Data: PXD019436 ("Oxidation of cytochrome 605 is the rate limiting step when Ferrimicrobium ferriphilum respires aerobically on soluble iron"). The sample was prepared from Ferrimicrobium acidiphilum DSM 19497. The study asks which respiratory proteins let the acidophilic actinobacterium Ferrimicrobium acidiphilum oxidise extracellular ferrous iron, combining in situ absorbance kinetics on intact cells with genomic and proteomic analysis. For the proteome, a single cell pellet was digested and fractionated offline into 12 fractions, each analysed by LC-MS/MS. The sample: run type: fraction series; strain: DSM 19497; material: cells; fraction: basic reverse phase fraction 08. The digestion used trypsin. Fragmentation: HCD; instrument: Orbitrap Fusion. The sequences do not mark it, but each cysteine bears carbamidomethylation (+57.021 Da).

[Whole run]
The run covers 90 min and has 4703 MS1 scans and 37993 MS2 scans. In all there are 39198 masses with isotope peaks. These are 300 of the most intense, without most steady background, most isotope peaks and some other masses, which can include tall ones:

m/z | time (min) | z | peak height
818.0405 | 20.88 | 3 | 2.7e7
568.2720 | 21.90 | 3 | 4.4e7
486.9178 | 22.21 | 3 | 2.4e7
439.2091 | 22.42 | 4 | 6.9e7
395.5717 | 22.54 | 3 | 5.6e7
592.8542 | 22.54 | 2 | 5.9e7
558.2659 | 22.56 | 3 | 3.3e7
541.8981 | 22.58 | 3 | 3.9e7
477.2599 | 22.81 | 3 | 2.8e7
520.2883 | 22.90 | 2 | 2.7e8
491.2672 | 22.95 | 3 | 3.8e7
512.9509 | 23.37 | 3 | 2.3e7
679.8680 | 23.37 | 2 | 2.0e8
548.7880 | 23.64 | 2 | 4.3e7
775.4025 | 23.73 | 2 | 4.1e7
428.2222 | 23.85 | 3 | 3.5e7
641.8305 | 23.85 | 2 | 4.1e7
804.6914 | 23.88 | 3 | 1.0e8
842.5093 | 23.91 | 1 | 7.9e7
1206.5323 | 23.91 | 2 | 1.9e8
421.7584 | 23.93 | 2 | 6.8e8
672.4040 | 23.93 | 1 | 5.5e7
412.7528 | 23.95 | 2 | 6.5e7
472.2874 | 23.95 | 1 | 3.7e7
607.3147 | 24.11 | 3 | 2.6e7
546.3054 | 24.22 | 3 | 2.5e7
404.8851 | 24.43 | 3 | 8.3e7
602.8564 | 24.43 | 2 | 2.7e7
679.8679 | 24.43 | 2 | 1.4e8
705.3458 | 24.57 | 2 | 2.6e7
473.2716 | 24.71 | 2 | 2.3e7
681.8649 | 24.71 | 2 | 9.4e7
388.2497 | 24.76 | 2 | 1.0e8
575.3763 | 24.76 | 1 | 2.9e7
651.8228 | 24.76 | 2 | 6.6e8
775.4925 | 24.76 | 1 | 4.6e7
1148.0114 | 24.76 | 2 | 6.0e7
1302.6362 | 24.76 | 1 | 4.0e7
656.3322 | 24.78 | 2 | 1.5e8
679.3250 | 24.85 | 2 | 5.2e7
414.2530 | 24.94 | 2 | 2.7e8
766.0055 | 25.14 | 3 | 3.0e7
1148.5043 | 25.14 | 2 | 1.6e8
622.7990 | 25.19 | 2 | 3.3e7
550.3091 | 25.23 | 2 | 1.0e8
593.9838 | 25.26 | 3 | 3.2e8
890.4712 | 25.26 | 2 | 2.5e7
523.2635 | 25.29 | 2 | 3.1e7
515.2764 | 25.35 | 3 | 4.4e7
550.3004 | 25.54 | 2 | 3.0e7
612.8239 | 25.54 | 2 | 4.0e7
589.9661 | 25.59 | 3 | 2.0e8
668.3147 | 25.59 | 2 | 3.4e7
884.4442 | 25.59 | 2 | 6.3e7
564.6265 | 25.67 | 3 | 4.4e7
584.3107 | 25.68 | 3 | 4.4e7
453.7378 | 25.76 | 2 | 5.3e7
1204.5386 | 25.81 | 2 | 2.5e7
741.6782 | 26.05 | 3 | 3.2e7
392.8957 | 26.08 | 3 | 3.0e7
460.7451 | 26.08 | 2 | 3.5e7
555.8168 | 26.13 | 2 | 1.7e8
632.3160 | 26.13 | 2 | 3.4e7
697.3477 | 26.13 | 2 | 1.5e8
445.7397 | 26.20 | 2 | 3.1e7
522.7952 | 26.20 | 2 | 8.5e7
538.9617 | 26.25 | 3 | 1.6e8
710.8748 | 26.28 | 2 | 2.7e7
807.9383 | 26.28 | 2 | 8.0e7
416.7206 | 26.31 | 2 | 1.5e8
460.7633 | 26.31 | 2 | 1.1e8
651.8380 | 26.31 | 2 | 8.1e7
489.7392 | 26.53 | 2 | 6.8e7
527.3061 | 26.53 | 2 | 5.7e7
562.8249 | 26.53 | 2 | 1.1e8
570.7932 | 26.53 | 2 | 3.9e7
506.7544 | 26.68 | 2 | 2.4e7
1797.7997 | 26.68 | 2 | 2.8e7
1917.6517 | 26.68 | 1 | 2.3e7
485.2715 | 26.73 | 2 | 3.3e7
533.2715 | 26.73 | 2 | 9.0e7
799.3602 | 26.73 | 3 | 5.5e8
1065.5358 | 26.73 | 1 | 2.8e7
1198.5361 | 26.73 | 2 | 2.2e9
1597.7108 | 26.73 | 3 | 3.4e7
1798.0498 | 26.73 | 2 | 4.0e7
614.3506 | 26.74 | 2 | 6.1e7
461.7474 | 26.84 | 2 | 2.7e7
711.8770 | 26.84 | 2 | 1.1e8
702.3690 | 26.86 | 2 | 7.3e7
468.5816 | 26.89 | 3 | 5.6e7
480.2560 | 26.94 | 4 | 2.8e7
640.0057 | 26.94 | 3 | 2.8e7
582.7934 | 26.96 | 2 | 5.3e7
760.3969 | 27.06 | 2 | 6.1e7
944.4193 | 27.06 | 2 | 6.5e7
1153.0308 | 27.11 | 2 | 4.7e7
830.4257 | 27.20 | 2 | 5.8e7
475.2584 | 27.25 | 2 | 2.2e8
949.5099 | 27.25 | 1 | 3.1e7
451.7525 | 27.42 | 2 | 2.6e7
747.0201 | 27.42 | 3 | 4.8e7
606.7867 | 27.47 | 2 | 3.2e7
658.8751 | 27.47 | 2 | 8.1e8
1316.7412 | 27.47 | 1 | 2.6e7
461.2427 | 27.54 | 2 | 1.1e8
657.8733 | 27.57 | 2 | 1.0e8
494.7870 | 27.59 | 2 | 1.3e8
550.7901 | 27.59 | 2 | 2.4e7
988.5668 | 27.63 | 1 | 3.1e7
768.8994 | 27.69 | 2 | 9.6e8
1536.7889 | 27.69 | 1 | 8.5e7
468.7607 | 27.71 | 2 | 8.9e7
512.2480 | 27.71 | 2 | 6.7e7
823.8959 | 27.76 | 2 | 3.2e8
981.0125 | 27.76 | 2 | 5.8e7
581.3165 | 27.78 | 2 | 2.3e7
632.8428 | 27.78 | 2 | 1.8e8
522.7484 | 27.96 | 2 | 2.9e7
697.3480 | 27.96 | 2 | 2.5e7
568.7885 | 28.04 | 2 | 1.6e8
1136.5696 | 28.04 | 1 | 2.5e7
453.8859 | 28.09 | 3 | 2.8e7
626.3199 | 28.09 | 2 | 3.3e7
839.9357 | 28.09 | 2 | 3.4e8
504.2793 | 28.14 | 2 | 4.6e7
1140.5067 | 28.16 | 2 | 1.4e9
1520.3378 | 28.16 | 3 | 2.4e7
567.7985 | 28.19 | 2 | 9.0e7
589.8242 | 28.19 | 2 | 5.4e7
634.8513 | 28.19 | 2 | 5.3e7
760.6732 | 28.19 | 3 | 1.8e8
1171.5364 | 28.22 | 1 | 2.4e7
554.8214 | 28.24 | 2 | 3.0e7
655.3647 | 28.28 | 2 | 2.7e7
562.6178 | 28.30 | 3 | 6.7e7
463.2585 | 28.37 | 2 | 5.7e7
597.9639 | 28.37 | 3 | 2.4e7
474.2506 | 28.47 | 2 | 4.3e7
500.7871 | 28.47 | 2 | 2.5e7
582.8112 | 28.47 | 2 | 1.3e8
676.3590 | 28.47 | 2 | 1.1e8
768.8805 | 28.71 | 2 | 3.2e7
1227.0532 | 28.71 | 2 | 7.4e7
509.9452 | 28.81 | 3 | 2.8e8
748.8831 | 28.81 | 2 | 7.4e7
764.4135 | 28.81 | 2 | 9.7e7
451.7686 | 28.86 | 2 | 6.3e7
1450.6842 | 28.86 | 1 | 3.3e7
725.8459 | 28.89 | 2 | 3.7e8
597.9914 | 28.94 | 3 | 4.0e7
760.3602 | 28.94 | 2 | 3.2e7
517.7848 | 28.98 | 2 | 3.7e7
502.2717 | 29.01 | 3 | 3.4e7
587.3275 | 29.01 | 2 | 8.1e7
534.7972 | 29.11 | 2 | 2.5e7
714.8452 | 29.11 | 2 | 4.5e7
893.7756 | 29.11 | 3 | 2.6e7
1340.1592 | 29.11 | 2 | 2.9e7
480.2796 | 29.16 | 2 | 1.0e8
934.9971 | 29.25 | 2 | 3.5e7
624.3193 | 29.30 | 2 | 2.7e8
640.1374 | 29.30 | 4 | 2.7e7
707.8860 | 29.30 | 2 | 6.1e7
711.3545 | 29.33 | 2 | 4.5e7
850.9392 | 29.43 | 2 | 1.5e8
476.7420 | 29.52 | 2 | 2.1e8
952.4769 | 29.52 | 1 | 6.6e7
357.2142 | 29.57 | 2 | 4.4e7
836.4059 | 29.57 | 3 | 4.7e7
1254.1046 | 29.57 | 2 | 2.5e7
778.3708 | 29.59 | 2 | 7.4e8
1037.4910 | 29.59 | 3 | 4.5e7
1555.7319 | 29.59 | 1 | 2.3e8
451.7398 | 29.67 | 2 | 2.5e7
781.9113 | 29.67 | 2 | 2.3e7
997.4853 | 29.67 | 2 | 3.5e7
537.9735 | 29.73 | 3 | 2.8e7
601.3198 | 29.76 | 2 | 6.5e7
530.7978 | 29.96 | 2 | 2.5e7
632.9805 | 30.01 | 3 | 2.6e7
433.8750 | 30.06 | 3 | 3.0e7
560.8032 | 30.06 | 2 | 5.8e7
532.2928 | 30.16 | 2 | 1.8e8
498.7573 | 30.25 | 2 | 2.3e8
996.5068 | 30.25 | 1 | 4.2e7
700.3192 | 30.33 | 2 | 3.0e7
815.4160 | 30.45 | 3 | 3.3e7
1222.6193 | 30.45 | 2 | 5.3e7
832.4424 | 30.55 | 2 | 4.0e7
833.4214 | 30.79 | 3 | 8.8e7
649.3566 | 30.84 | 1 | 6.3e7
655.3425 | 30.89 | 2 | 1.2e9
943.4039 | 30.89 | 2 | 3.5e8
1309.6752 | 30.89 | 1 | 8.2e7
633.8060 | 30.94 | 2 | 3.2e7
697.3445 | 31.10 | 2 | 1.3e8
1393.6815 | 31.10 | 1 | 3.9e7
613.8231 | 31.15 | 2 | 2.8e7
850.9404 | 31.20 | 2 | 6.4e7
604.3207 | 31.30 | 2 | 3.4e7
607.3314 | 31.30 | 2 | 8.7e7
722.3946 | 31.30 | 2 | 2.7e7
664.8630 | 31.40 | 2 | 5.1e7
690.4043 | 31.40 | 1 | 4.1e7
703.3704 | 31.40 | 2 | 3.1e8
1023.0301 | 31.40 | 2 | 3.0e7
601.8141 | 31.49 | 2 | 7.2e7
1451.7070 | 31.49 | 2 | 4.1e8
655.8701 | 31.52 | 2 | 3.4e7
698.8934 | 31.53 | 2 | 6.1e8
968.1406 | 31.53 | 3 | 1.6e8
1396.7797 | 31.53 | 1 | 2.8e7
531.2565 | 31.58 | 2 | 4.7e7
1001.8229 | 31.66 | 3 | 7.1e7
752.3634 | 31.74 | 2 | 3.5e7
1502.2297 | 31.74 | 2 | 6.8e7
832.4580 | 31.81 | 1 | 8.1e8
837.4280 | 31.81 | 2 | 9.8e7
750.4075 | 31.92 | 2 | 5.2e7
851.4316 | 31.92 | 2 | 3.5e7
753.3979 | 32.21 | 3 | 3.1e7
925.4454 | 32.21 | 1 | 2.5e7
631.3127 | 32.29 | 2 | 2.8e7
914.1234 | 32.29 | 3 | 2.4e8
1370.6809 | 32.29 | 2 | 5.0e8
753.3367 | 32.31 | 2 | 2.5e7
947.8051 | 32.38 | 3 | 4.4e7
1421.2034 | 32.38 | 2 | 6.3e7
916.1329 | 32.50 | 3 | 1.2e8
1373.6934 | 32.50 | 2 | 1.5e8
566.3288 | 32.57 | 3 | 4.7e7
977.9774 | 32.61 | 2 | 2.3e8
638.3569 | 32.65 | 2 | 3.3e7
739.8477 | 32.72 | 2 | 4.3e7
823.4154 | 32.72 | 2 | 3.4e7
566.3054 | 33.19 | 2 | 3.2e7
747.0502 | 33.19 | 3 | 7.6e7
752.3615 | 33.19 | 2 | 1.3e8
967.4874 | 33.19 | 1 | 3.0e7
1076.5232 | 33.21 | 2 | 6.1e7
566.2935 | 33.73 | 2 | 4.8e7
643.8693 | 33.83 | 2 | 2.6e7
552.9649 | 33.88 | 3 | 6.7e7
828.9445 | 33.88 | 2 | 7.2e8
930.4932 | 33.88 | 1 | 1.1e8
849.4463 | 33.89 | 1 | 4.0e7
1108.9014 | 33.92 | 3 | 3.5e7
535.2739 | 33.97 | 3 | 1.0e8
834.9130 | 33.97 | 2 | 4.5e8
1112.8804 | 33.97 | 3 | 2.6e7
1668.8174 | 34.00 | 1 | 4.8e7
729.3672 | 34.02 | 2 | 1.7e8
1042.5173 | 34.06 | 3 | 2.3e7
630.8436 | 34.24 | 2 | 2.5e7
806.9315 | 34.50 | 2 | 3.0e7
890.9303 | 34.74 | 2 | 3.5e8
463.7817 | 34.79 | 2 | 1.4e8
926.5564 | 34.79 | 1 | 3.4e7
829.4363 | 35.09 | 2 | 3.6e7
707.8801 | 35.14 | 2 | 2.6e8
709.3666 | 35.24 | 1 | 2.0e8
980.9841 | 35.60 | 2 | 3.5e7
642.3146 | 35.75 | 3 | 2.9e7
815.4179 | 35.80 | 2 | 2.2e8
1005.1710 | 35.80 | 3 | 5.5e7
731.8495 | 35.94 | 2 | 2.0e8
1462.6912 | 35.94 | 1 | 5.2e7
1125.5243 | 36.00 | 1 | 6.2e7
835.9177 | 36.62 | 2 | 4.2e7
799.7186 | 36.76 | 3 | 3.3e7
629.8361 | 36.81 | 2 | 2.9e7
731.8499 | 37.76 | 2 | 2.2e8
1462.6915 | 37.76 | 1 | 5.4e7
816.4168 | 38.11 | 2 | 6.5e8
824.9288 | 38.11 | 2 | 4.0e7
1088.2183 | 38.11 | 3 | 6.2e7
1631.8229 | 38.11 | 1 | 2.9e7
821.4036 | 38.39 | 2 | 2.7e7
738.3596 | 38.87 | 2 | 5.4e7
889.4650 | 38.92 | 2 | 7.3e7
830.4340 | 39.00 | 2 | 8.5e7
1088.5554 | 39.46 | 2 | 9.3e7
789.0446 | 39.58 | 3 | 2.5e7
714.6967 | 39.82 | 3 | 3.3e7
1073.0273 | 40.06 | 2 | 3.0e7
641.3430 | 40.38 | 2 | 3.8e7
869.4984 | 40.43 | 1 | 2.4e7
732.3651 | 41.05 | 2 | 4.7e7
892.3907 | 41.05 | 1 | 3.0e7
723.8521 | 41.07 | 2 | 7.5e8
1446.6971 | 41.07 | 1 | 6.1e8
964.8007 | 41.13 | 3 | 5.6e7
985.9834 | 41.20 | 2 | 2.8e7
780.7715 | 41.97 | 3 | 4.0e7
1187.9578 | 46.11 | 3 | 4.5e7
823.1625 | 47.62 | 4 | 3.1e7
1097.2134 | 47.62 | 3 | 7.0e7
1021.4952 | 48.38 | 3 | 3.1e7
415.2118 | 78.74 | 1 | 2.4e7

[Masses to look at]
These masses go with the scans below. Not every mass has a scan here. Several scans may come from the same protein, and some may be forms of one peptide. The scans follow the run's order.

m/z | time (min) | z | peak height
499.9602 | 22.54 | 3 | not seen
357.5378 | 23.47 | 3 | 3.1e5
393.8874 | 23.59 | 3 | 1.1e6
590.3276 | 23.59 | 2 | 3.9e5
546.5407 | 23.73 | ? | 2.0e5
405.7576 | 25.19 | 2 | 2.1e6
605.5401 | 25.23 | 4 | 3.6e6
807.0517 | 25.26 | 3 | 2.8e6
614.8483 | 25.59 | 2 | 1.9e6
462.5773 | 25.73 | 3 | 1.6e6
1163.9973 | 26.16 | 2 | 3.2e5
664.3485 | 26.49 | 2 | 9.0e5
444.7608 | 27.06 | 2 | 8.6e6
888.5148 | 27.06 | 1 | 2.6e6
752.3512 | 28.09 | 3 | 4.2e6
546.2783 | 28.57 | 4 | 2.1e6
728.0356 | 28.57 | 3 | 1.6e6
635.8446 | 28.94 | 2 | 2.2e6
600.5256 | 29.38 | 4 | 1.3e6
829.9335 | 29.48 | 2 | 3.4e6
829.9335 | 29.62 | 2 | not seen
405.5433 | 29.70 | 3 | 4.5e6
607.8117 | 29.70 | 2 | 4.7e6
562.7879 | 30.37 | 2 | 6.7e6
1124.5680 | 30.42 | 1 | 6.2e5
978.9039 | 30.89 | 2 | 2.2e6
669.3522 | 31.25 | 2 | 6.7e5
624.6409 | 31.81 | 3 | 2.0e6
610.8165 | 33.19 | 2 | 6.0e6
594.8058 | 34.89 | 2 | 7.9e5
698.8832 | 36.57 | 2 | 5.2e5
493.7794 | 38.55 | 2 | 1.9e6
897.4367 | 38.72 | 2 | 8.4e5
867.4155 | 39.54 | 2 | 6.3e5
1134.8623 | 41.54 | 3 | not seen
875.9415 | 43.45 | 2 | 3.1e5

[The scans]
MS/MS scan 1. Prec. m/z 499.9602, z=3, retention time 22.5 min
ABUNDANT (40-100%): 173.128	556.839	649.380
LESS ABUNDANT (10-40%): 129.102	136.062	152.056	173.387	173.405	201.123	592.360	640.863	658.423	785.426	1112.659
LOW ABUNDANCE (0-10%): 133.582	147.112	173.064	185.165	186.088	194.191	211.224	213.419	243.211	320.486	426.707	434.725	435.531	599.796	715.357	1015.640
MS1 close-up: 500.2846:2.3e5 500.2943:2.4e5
Peak labels:
129.102 → y1-H2O
147.112 → y1
173.128 → a2
186.088 → internal-NA
201.123 → b2
556.839 → y11^2
592.360 → y12^2
640.863 → y13-NH3^2
649.380 → y13^2
658.423 → y6
1112.659 → y11
Suggested sequence: TVNAPASAKPITSLK (prob. 90%)

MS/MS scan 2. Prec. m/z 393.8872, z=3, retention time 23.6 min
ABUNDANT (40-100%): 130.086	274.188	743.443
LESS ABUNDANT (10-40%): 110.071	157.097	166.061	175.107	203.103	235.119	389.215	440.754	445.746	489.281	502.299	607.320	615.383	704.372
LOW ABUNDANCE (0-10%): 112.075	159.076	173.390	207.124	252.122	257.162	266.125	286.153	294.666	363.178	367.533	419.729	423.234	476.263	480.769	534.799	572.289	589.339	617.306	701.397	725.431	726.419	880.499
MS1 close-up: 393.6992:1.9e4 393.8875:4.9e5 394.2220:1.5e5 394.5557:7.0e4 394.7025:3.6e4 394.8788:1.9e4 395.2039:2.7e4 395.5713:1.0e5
Peak labels:
110.071 → imm. H
175.107 → a2
203.103 → b2
207.124 → internal-PH-CO
235.119 → internal-PH
257.162 → y2-NH3
266.125 → internal-HQ
274.188 → y2
363.178 → internal-PHQ
389.215 → y3
440.754 → y7^2
476.263 → internal-PHQL
480.769 → y8-NH3^2
489.281 → y8^2
502.299 → y4
615.383 → y5
704.372 → internal-PHQLLD
725.431 → y6-H2O
726.419 → y6-NH3
743.443 → y6
880.499 → y7
Suggested sequence: TTPHQLLDVR (prob. 99%)

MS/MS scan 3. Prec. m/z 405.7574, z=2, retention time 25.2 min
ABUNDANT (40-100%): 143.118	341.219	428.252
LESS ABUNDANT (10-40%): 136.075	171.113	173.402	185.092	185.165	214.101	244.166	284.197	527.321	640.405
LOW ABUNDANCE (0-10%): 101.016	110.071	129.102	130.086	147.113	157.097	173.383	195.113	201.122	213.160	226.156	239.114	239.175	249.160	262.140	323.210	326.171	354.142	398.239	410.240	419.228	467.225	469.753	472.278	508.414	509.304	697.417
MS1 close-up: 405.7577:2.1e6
Peak labels:
129.102 → y1-H2O
130.086 → y1-NH3
143.118 → a2
147.113 → y1
157.097 → internal-SP-CO
171.113 → b2
185.092 → internal-SP
185.165 → internal-IV-CO
195.113 → internal-PP
213.160 → internal-IV
226.156 → y2-H2O
244.166 → y2
284.197 → b3
323.210 → y3-H2O
341.219 → y3
410.240 → y4-H2O
428.252 → y4
509.304 → y5-H2O
527.321 → y5
640.405 → y6
Suggested sequence: GLIVSPPK (prob. 99%)

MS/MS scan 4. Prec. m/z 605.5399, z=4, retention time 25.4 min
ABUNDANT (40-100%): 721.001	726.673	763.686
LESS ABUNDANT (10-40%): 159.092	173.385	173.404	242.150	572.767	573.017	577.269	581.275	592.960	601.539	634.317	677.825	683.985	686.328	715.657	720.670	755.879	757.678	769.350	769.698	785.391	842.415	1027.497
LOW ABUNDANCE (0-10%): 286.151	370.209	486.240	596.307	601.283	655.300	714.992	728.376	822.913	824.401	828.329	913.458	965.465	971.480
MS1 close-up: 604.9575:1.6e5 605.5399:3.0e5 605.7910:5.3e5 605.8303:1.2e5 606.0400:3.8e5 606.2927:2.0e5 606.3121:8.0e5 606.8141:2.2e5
Peak labels:
159.092 → imm. W
242.150 → b2
286.151 → y5^2
370.209 → b3
486.240 → y8^2
577.269 → y10-NH3^2
592.960 → y16^3
601.283 → prec-NH3^4
634.317 → y11^2
677.825 → y12^2
683.985 → y19^3
686.328 → y6
726.673 → y20^3
755.879 → y14^2
769.350 → y21^3
785.391 → y7
824.401 → y15^2
971.480 → y8
Suggested sequence: IQQSADEHGVSPQAWVDHTASR (prob. 99%)

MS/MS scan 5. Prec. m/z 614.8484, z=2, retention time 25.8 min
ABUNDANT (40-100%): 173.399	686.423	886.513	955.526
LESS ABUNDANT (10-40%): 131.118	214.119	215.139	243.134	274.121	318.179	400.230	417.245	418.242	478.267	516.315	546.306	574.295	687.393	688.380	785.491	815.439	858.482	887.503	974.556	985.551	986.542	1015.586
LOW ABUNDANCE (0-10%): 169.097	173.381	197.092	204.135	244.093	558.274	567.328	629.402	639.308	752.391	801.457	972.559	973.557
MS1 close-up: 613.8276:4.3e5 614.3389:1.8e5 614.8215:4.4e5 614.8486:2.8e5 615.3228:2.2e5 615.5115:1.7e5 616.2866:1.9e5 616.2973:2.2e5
Peak labels:
197.092 → b2-NH3
204.135 → y2
214.119 → b2
318.179 → y3
417.245 → y4
516.315 → y5
629.402 → y6
686.423 → y7
785.491 → y8
1015.586 → y10
Suggested sequence: VNETVGIVVNGK (prob. 99%)

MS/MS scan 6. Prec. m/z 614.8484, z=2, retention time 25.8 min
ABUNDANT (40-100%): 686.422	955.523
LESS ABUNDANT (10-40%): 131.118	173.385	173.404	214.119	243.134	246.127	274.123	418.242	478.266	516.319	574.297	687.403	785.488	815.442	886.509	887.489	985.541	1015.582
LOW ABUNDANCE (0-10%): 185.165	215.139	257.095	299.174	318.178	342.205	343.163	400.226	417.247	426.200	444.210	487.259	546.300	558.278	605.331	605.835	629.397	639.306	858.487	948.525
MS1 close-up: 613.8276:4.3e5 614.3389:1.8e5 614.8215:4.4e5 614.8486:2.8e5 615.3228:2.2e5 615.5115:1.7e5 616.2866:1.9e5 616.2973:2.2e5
Same precursor as scan 5 and at about the same time. Recurring here: that scan's b2, y3, y4, y5, y6, y7, y8 and y10.
Peak labels:
214.119 → b2
318.178 → y3
343.163 → b3
417.247 → y4
426.200 → b4-H2O
444.210 → b4
516.319 → y5
629.397 → y6
686.422 → y7
785.488 → y8
1015.582 → y10
Suggested sequence: VNETVGIVVNGK (prob. 99%)

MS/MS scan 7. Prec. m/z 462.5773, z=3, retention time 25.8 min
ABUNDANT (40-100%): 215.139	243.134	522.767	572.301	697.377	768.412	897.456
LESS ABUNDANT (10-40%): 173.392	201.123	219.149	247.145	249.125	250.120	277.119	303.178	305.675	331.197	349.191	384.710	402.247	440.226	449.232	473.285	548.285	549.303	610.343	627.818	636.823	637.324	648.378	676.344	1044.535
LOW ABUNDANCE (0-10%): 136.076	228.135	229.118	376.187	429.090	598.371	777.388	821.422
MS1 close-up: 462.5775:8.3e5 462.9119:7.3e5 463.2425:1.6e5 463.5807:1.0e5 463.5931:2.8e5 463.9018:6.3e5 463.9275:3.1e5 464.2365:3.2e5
Peak labels:
201.123 → internal-EV-CO
215.139 → a2
219.149 → internal-VF-CO
228.135 → internal-VAG
229.118 → internal-EV
243.134 → b2
247.145 → internal-VF
249.125 → internal-FE-CO
277.119 → internal-FE
303.178 → y3
305.675 → y6^2
349.191 → y7^2
376.187 → internal-EVF
384.710 → y8^2
402.247 → y4
440.226 → y9-H2O^2
449.232 → y9^2
473.285 → y5
522.767 → y10^2
572.301 → y11^2
610.343 → y6
627.818 → y12-H2O^2
636.823 → y12^2
637.324 → y12^2+i
697.377 → y7
768.412 → y8
897.456 → y9
Suggested sequence: IEVFEASHAVAGR (prob. 99%)

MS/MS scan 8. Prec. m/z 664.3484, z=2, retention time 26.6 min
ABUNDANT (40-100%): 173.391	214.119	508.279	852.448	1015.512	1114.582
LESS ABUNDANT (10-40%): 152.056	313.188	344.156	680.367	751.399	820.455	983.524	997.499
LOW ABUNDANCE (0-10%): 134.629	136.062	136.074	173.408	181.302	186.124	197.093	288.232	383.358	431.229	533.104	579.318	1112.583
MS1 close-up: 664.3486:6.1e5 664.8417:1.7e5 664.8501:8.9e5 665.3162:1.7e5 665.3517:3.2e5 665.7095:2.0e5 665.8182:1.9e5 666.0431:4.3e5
Peak labels:
136.074 → imm. Y
186.124 → a2
197.093 → b2-NH3
214.119 → b2
313.188 → b3
508.279 → y4
579.318 → y5
680.367 → y6
751.399 → y7
852.448 → y8
997.499 → y9-H2O
1015.512 → y9
1114.582 → y10
Suggested sequence: VNVYTATAPYTK (prob. 99%)

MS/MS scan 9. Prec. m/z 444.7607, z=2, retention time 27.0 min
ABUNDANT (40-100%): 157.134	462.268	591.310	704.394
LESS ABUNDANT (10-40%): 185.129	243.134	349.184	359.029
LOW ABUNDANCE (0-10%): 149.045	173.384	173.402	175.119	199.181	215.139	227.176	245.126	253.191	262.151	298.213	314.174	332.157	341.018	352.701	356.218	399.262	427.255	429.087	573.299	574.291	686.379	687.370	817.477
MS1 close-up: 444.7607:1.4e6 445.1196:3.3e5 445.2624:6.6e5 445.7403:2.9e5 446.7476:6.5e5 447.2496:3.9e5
Peak labels:
157.134 → a2
175.119 → y1
185.129 → b2
199.181 → internal-LI-CO
215.139 → internal-IE-CO
227.176 → internal-LI
243.134 → internal-IE
245.126 → y2-NH3
262.151 → y2
298.213 → b3
332.157 → y3-NH3
349.184 → y3
352.701 → y6^2
356.218 → internal-LIE
399.262 → a4
427.255 → b4
462.268 → y4
573.299 → y5-H2O
591.310 → y5
686.379 → y6-H2O
687.370 → y6-NH3
704.394 → y6
817.477 → y7
Suggested sequence: ALIELSSR (prob. 99%)

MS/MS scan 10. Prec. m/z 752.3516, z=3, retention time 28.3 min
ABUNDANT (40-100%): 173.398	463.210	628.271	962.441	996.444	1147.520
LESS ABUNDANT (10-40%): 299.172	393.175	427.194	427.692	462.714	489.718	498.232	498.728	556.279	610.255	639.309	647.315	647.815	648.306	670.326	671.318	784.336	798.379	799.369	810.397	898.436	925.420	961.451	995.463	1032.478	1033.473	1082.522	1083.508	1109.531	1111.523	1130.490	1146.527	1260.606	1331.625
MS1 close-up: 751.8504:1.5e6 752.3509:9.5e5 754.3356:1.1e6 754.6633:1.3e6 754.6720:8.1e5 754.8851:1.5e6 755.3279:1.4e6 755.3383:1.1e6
Peak labels: none
Suggested sequence: unassigned

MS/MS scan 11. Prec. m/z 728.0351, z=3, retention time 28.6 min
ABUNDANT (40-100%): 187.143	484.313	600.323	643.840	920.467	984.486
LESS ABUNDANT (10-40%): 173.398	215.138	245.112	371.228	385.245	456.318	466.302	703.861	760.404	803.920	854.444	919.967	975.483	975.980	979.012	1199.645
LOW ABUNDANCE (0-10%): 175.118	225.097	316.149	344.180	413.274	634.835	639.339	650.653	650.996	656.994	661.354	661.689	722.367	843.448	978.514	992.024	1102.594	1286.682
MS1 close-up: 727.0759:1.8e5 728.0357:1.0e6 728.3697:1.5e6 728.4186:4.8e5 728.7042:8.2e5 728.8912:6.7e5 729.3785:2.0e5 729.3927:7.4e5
Peak labels:
175.118 → y1
187.143 → a2
215.138 → b2
344.180 → b3
639.339 → y11^2
703.861 → y12^2
722.367 → prec-NH3^3
760.404 → y13^2
803.920 → y14^2
854.444 → y15^2
919.967 → y16^2
920.467 → y16^2+i
975.483 → y17-H2O^2
975.980 → y17-NH3^2
984.486 → y17^2
Suggested sequence: TIEMTSLEEAGLHRPQVDR (prob. 90%)

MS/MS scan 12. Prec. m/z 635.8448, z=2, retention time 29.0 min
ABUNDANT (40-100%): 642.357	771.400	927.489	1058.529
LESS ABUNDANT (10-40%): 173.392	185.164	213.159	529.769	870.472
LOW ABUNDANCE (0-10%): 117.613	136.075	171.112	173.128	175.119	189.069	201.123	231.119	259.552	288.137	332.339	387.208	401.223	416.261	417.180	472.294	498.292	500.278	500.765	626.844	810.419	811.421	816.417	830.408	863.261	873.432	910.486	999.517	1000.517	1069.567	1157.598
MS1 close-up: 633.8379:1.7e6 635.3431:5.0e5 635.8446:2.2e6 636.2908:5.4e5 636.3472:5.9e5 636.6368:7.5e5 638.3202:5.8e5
Peak labels:
175.119 → y1
185.164 → a2
189.069 → internal-MG
213.159 → b2
288.137 → internal-VMG
387.208 → internal-VMGV
401.223 → b4
416.261 → y3
417.180 → internal-MGVE
529.769 → y9^2
626.844 → prec-H2O^2
642.357 → y5
771.400 → y6
870.472 → y7
927.489 → y8
1058.529 → y9
1157.598 → y10
Suggested sequence: IVMGVEPEIQR (prob. 99%)

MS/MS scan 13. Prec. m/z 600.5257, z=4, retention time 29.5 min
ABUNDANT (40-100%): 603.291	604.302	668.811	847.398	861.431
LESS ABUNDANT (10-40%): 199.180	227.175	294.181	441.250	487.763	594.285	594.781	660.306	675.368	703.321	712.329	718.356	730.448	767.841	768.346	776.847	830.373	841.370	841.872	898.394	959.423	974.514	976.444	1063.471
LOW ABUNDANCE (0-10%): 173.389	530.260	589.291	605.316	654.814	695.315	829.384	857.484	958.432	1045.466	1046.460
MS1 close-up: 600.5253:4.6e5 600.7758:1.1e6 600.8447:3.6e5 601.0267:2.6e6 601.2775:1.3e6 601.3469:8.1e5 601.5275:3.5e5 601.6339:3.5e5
Peak labels:
294.181 → y2
441.250 → y3
530.260 → b9-NH3^2
594.285 → b10-H2O^2
594.781 → b10-NH3^2
603.291 → b10^2
668.811 → b11^2
703.321 → b12-H2O^2
712.329 → b12^2
718.356 → y5
767.841 → b13-H2O^2
768.346 → b13-H2O^2+i
776.847 → b13^2
829.384 → y6-H2O
830.373 → y6-NH3
841.370 → b14^2
841.872 → b14^2+i
847.398 → y6
898.394 → b15^2
958.432 → y7-H2O
959.423 → y7-NH3
976.444 → y7
1045.466 → y8-H2O
1046.460 → y8-H2O+i
1063.471 → y8
Suggested sequence: CPVHERPVTEMSEENYFFK (prob. 90%)

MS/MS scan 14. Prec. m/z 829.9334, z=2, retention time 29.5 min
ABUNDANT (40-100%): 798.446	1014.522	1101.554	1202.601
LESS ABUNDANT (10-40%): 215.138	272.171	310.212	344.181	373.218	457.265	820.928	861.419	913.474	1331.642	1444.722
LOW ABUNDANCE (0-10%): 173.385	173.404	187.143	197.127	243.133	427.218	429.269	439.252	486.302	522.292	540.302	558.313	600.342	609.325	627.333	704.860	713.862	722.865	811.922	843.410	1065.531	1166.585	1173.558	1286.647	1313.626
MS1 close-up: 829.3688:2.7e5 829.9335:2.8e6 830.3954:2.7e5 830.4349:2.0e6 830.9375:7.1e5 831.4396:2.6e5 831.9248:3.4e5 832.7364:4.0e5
Peak labels:
187.143 → a2
197.127 → b2-H2O
215.138 → b2
243.133 → internal-LE
272.171 → y2
310.212 → b3-H2O
344.181 → internal-TLE
373.218 → y3
429.269 → a4
439.252 → b4-H2O
457.265 → b4
486.302 → y4
540.302 → b5-H2O
558.313 → b5
600.342 → y5
627.333 → b6-H2O
713.862 → y13-H2O^2
722.865 → y13^2
798.446 → y7
820.928 → prec-H2O^2
843.410 → b8-H2O
861.419 → b8
913.474 → y8
1014.522 → y9
1101.554 → y10
1173.558 → b11
1202.601 → y11
1286.647 → b12
1313.626 → y12-H2O
1331.642 → y12
1444.722 → y13
Suggested sequence: LTLETSTDPTNITPR (prob. 99%)

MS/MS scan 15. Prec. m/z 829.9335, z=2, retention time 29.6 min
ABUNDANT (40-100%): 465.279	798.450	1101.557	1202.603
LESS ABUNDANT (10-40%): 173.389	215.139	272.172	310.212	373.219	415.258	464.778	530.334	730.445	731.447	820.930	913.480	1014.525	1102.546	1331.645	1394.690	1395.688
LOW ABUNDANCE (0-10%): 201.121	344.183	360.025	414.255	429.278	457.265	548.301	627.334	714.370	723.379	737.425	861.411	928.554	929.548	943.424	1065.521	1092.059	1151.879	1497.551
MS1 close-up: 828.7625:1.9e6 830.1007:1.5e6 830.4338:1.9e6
The same precursor as scan 14 and at about the same time. Recurring here: that scan's y2, y3, y7, y8, y9, y10, y11 and y12.
Peak labels:
215.139 → b2
272.172 → y2
310.212 → b3-H2O
344.183 → internal-TLE
373.219 → y3
457.265 → b4
627.334 → b6-H2O
798.450 → y7
820.930 → prec-H2O^2
861.411 → b8
913.480 → y8
1014.525 → y9
1101.557 → y10
1202.603 → y11
1331.645 → y12
Suggested sequence: LTLETSTDPTNITPR (prob. 99%)

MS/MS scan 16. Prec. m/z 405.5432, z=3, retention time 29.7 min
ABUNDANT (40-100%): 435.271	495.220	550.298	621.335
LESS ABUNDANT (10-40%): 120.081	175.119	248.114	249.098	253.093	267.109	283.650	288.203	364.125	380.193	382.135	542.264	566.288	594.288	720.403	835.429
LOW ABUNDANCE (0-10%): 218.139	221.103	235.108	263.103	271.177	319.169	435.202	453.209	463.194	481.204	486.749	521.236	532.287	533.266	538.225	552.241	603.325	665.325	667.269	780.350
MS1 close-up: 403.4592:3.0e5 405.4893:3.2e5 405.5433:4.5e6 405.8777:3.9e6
Peak labels:
120.081 → imm. F
175.119 → y1
218.139 → y3^2
235.108 → internal-DF-CO
248.114 → b4^2
249.098 → internal-EH-H2O
253.093 → internal-HD
263.103 → internal-DF
267.109 → internal-EH
271.177 → y2-NH3
288.203 → y2
364.125 → internal-EHD-H2O
380.193 → b3
382.135 → internal-EHD
435.271 → y3
481.204 → internal-EHDV
486.749 → y8^2
495.220 → b4
532.287 → y4-H2O
533.266 → y4-NH3
542.264 → y9-H2O^2
550.298 → y4
594.288 → b5
603.325 → y5-H2O
621.335 → y5
665.325 → b6
720.403 → y6
780.350 → b7
835.429 → y7
Suggested sequence: IEHDVADFLR (prob. 99%)

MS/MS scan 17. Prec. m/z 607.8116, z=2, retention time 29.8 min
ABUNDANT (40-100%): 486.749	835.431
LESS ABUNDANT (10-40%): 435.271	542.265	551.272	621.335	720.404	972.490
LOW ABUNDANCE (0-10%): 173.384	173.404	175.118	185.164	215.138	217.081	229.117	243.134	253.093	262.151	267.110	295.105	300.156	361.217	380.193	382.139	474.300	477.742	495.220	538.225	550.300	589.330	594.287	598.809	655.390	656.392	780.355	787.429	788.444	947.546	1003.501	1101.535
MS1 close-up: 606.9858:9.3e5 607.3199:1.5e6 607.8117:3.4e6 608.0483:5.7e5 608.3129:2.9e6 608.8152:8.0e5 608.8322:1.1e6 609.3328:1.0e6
The same neutral mass as scan 16, at another charge and at about the same time. Recurring here: scan 16's b7, y1, y3, y4, y5, y6, y7 and y8^2.
Peak labels:
175.118 → y1
215.138 → a2
243.134 → b2
253.093 → internal-HD
267.110 → internal-EH
380.193 → b3
382.139 → internal-EHD
435.271 → y3
477.742 → y8-H2O^2
486.749 → y8^2
495.220 → b4
542.265 → y9-H2O^2
550.300 → y4
551.272 → y9^2
594.287 → b5
598.809 → prec-H2O^2
621.335 → y5
720.404 → y6
780.355 → b7
835.431 → y7
972.490 → y8
1101.535 → y9
Suggested sequence: IEHDVADFLR (prob. 99%)

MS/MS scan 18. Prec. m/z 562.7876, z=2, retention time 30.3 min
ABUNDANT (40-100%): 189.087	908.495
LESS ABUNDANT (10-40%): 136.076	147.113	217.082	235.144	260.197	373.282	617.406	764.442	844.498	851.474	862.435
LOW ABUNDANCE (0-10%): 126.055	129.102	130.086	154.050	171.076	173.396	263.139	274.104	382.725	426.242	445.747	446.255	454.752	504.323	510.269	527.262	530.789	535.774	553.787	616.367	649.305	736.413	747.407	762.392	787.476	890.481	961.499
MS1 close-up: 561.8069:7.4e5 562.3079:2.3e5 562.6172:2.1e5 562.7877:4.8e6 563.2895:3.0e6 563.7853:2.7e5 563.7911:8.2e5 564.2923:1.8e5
Peak labels:
129.102 → y1-H2O
130.086 → y1-NH3
147.113 → y1
189.087 → a2
217.082 → b2
260.197 → y2
274.104 → b3
373.282 → y3
382.725 → y6^2
426.242 → y7^2
445.747 → y8-H2O^2
454.752 → y8^2
504.323 → y4
510.269 → y9-H2O^2
530.789 → prec-CH4SO^2
553.787 → prec-H2O^2
617.406 → y5
764.442 → y6
787.476 → y7-CH4SO
844.498 → y8-CH4SO
851.474 → y7
890.481 → y8-H2O
908.495 → y8
Suggested sequence: SEGSM[Oxidation]LMLLK (prob. 99%)

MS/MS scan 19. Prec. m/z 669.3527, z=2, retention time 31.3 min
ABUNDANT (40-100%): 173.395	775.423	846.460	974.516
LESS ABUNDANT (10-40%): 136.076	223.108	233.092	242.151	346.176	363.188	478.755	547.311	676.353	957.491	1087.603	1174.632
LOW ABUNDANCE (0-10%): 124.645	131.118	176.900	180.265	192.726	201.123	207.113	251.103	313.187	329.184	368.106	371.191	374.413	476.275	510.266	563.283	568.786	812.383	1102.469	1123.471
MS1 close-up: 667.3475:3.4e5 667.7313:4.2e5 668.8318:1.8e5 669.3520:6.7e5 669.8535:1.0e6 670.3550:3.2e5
Peak labels:
136.076 → imm. Y
201.123 → internal-SL
223.108 → a2
233.092 → b2-H2O
242.151 → internal-LQ
251.103 → b2
313.187 → internal-LQA
329.184 → internal-SLQ
346.176 → b3-H2O
363.188 → y3
371.191 → internal-AVEA
476.275 → y4
478.755 → y9-H2O^2
547.311 → y5
563.283 → b5
676.353 → y6
775.423 → y7
846.460 → y8
974.516 → y9
1087.603 → y10
1174.632 → y11
Suggested sequence: YSLQAVEAISEK (prob. 99%)

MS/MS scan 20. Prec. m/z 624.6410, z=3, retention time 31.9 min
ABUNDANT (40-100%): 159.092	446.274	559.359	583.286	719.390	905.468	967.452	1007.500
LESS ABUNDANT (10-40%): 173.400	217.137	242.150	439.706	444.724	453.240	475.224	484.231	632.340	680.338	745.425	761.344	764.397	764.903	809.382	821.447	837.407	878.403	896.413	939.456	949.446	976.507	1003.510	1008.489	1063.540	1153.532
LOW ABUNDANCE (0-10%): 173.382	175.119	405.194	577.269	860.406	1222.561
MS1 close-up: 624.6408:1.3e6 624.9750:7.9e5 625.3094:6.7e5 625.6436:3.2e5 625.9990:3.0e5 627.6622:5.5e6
Peak labels:
159.092 → imm. W
175.119 → y1
405.194 → b7^2
439.706 → b8-H2O^2
444.724 → y7-NH3^2
446.274 → y4
453.240 → y7^2
475.224 → b9-H2O^2
484.231 → b9^2
559.359 → y5
577.269 → b10^2
583.286 → b5
680.338 → b6
719.390 → y6
809.382 → b7
878.403 → b8-H2O
896.413 → b8
905.468 → y7
939.456 → a9
949.446 → b9-H2O
967.452 → b9
976.507 → y8
1063.540 → y9
1153.532 → b10
Suggested sequence: RPVDDPESAWCLGTIR (prob. 99%)

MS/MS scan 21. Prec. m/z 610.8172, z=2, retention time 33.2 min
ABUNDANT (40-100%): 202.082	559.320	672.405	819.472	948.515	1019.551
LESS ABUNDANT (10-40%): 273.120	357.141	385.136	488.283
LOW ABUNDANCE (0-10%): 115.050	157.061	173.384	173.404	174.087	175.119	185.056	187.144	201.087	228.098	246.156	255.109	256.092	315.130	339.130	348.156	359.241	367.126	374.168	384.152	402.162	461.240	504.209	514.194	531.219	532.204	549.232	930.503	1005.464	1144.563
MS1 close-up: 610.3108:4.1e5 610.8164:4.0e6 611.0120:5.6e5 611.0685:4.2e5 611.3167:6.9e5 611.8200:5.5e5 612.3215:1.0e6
Peak labels:
174.087 → a2
175.119 → y1
185.056 → b2-NH3
201.087 → internal-AE
202.082 → b2
246.156 → y2
255.109 → b3-H2O
256.092 → b3-NH3
273.120 → b3
315.130 → internal-NAE
348.156 → internal-AEF
359.241 → y3
374.168 → a4
384.152 → b4-H2O
385.136 → b4-NH3
402.162 → b4
461.240 → internal-AEFL
488.283 → y4
531.219 → b5-H2O
532.204 → b5-NH3
549.232 → b5
559.320 → y5
672.405 → y6
819.472 → y7
930.503 → y8-H2O
948.515 → y8
1019.551 → y9
Suggested sequence: SNAEFLAEIAR (prob. 99%)

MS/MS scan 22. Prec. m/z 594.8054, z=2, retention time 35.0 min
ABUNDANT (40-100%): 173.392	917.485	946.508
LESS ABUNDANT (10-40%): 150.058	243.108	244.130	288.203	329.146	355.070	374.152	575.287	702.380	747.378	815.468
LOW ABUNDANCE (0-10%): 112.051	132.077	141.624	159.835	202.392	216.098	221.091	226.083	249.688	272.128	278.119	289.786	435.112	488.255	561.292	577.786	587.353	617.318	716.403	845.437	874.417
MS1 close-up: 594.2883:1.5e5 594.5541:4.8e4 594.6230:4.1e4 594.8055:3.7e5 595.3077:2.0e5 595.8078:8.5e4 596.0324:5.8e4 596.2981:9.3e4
Peak labels:
226.083 → b2-NH3
243.108 → b2
288.203 → y2
374.152 → b3
587.353 → y5
702.380 → y6
815.468 → y7
946.508 → y8
Suggested sequence: NQMLDLADLR (prob. 99%)

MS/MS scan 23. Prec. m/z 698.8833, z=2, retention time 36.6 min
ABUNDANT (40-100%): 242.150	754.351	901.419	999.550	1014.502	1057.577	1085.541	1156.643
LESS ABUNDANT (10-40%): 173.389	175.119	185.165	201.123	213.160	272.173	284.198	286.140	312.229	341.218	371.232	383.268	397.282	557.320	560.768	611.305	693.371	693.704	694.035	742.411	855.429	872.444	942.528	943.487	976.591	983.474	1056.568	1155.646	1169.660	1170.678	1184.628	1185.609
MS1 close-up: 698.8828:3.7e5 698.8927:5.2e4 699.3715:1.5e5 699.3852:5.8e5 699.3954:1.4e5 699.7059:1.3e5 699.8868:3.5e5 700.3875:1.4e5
Peak labels:
175.119 → y1
185.165 → a2
213.160 → b2
284.198 → internal-LVA
312.229 → b3
383.268 → b4
397.282 → internal-LVAL
754.351 → y7
901.419 → y8
1014.502 → y9
1085.541 → y10
Suggested sequence: VLVALFGSASNYR (prob. 99%)
Likely also present: IQVIADEVGPSLR (2+, m/z 698.89): b2 242.150, b3 341.218, y8 872.444, y9 943.487, y10 1056.568, y11 1155.646

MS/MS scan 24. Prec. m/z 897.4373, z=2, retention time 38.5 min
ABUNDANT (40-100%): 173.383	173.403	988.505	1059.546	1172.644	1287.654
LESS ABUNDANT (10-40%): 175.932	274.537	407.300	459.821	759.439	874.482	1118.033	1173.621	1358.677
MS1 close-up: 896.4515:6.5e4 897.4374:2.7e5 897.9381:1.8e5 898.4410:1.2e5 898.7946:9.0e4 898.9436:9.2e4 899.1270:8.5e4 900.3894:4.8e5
Peak labels:
759.439 → y7
988.505 → y9
1059.546 → y10
1172.644 → y11
1287.654 → y12
1358.677 → y13
Suggested sequence: ASYNADLANDLGN[Deamidated]LVSR (prob. 80%)

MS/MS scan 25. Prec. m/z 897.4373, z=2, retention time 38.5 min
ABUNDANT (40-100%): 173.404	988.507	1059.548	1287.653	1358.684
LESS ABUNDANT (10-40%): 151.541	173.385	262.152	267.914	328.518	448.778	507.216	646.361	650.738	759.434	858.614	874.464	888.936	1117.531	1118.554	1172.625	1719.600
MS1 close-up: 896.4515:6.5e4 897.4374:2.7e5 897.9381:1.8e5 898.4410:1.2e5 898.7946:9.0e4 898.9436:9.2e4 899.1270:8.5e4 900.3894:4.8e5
Peak labels:
262.152 → y2
507.216 → b5
646.361 → y6
759.434 → y7
874.464 → y8
888.936 → prec-NH3^2
988.507 → y9
1059.548 → y10
1172.625 → y11
1287.653 → y12
1358.684 → y13
Suggested sequence: ASYNADLANDLGN[Deamidated]LVSR (prob. 95%)

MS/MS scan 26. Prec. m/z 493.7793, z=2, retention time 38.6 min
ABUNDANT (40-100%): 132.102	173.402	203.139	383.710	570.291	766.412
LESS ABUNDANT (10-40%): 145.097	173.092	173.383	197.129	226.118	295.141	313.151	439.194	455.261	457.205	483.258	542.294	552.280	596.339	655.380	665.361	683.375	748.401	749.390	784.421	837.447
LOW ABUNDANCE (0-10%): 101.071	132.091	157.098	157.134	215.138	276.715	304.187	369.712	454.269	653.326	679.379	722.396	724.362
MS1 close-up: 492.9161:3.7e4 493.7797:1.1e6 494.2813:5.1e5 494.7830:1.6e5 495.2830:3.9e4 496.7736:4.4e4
Peak labels:
101.071 → imm. Q
132.102 → y1
145.097 → internal-TA-CO
157.098 → a2
173.092 → internal-TA
197.129 → internal-LT-H2O
203.139 → y2
215.138 → internal-LT
226.118 → internal-PQ
295.141 → b3-H2O
304.187 → y3
313.151 → b3
439.194 → b5-H2O
457.205 → b5
483.258 → internal-PQSGL
542.294 → a6
552.280 → b6-H2O
570.291 → b6
596.339 → internal-PQSGLL
655.380 → a7
665.361 → b7-H2O
683.375 → b7
766.412 → b8-H2O
784.421 → b8
837.447 → b9-H2O
Suggested sequence: SPQSGLLTAL (prob. 99%)

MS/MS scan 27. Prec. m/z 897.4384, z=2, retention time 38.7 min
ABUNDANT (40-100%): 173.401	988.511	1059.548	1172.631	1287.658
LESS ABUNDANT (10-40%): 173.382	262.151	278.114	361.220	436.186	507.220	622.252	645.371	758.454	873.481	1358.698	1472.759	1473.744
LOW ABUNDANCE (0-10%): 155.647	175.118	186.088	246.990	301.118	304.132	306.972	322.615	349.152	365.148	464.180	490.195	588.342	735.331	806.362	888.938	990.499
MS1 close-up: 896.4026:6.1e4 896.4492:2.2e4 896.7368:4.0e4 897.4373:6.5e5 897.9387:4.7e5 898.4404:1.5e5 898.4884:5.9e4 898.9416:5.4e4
Same precursor as scan 25 and at about the same time. A modification may sit on another residue here, which would move the fragments between the two sites. Shared peaks include scan 25's b5, y2, y9, y10, y11, y12 and y13.
Peak labels:
175.118 → y1
186.088 → internal-NA
262.151 → y2
278.114 → internal-YN
301.118 → internal-NAD
304.132 → b3-H2O
349.152 → internal-YNA
361.220 → y3
365.148 → internal-SYN
436.186 → b4
464.180 → internal-YNAD
490.195 → b5-NH3
507.220 → b5
588.342 → y5
622.252 → b6
645.371 → y6
735.331 → b7
758.454 → y7
806.362 → b8
873.481 → y8
888.938 → prec-NH3^2
988.511 → y9
1059.548 → y10
1172.631 → y11
1287.658 → y12
1358.698 → y13
1472.759 → y14
Suggested sequence: ASYNADLAN[Deamidated]DLGNLVSR (prob. 99%)

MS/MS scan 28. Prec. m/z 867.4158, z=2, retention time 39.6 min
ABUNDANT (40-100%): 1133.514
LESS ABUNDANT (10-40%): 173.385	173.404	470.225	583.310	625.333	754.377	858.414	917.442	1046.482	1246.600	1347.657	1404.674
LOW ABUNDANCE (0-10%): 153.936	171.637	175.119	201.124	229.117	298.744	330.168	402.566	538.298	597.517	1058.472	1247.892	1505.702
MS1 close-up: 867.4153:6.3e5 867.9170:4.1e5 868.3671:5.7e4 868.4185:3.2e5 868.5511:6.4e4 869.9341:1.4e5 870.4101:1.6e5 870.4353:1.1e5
Peak labels:
175.119 → y1
201.124 → a2
229.117 → b2
330.168 → b3
470.225 → b5-H2O
538.298 → y4
583.310 → b6-H2O
625.333 → y5
754.377 → y6
858.414 → prec-H2O^2
917.442 → y7
1046.482 → y8
1133.514 → y9
1246.600 → y10
1347.657 → y11
1404.674 → y12
1505.702 → y13
Suggested sequence: DLTGTISEYESSYIR (prob. 99%)

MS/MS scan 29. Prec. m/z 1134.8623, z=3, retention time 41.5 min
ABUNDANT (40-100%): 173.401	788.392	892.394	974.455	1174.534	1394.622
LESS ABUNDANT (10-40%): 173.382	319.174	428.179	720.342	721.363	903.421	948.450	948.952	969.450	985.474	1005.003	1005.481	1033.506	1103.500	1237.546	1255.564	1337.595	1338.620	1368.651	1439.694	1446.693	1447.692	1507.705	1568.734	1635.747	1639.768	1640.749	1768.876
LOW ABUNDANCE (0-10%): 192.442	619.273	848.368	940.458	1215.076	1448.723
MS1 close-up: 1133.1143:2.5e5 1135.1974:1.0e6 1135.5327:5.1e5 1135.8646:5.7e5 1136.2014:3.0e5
Peak labels:
319.174 → y3
619.273 → b11-H2O^2
720.342 → b13^2
788.392 → y8
903.421 → y9
948.450 → b17^2
948.952 → b17^2+i
974.455 → y10
1005.003 → b18^2
1005.481 → y29^3
1033.506 → b19^2
1103.500 → y11
1174.534 → y12
1215.076 → b22^2
1237.546 → b11-H2O
1255.564 → b11
1337.595 → y13
1368.651 → b12
1394.622 → y14
1439.694 → b13
1507.705 → y15
1568.734 → b14
1635.747 → y16
1639.768 → b15
Suggested sequence: MQEEHISLDTALAEAQQLGYAEADPSGDLSGR (prob. 99%)

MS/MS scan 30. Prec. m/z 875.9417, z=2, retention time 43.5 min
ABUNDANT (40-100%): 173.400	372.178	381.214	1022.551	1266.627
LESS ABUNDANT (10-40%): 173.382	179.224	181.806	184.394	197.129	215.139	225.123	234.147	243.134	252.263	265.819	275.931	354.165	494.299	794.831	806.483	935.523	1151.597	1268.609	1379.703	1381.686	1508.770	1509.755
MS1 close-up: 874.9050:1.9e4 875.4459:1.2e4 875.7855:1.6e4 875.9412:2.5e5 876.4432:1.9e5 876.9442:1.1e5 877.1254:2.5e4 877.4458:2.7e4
Peak labels:
215.139 → a2
225.123 → b2-H2O
234.147 → y2
243.134 → b2
354.165 → b3-H2O
372.178 → b3
381.214 → y3
494.299 → y4
806.483 → y7
935.523 → y8
1022.551 → y9
1151.597 → y10
1266.627 → y11
1379.703 → y12
1508.770 → y13
Suggested sequence: ELEIDESELQAIFSK (prob. 99%)

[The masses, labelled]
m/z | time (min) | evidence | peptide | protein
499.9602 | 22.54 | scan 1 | TVNAPASAKPITSLK | Lipoprotein (A0A0D8FT10)
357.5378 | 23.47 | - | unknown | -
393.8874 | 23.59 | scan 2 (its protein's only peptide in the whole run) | TTPHQLLDVR | Putative metallo-hydrolase (A0A0D8FXE0) (rests on one peptide)
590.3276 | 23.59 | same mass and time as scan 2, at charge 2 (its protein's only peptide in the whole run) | TTPHQLLDVR | Putative metallo-hydrolase (A0A0D8FXE0) (rests on one peptide)
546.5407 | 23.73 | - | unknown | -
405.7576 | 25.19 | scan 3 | GLIVSPPK | rho
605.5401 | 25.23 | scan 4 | IQQSADEHGVSPQAWVDHTASR | metG
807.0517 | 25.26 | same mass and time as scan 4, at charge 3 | IQQSADEHGVSPQAWVDHTASR | metG
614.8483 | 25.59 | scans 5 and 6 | VNETVGIVVNGK | Lipoprotein (A0A0D8FT10)
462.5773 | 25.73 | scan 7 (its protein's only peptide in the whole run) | IEVFEASHAVAGR | rny (rests on one peptide)
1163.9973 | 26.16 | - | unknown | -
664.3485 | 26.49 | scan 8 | VNVYTATAPYTK | Lipoprotein (A0A0D8FT10)
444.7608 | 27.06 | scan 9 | ALIELSSR | pdhD1
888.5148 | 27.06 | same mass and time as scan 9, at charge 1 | ALIELSSR | pdhD1
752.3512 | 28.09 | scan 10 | unknown | -
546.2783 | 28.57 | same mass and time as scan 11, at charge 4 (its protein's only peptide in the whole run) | TIEMTSLEEAGLHRPQVDR | estB (rests on one peptide)
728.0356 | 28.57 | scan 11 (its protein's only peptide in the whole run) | TIEMTSLEEAGLHRPQVDR | estB (rests on one peptide)
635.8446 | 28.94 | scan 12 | IVMGVEPEIQR | pdhD1
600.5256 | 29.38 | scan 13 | CPVHERPVTEMSEENYFFK | metG
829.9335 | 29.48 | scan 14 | LTLETSTDPTNITPR | rho
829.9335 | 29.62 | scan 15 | LTLETSTDPTNITPR | rho
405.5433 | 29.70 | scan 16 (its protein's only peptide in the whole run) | IEHDVADFLR | hrcA (rests on one peptide)
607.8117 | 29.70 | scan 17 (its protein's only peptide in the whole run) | IEHDVADFLR | hrcA (rests on one peptide)
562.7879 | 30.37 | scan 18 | SEGSM[Oxidation]LMLLK | Lipoprotein (A0A0D8FT10)
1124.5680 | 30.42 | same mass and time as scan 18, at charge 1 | SEGSM[Oxidation]LMLLK | Lipoprotein (A0A0D8FT10)
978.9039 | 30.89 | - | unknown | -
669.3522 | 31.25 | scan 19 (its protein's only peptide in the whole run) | YSLQAVEAISEK | Helix-turn-helix domain protein (A0A0D8FUR1) (rests on one peptide)
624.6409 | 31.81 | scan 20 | RPVDDPESAWCLGTIR | metG
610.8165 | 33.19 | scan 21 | SNAEFLAEIAR | rho
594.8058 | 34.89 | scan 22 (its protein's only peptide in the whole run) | NQMLDLADLR | Uncharacterized protein (A0A0D8FRX5) (rests on one peptide)
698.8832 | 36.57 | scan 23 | VLVALFGSASNYR | Uncharacterized protein (A0A0D8FSM5)
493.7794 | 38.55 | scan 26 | SPQSGLLTAL | Lipoprotein (A0A0D8FT10)
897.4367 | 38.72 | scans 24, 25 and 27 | ASYNADLAN[Deamidated]DLGNLVSR | metG
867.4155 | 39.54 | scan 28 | DLTGTISEYESSYIR | Uncharacterized protein (A0A0D8FSM5)
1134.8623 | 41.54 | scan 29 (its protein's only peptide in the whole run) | MQEEHISLDTALAEAQQLGYAEADPSGDLSGR | hom (rests on one peptide)
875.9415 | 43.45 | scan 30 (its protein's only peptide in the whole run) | ELEIDESELQAIFSK | sigD (rests on one peptide)

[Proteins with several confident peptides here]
- Scans 1, 5, 6, 8, 18 and 26: 5 peptides of Lipoprotein (FEAC_17750, A0A0D8FT10). These scans cover residues 66-77, 112-121, 170-179, 198-209 and 291-305 of its 307 residues.
- Scans 3, 14, 15 and 21: 3 peptides of Transcription termination factor Rho (rho, A0A0D8FWA6). These scans cover residues 316-330, 344-351 and 582-592 of its 596 residues.
- Scans 4, 13, 20, 25 and 27: 4 peptides of Methionine--tRNA ligase (metG, A0A0D8FYT4). These scans cover residues 55-76, 144-162, 341-357 and 425-440 of its 498 residues. Scan 24 may belong here too.
- Scans 9 and 12: 2 peptides of Dihydrolipoyl dehydrogenase (pdhD1, A0A0D8FUU0). These scans cover residues 57-64 and 212-222 of its 478 residues.
- Scans 23 and 28: 2 peptides of Uncharacterized protein (FEAC_20050, A0A0D8FSM5). These scans cover residues 109-123 and 162-174 of its 287 residues.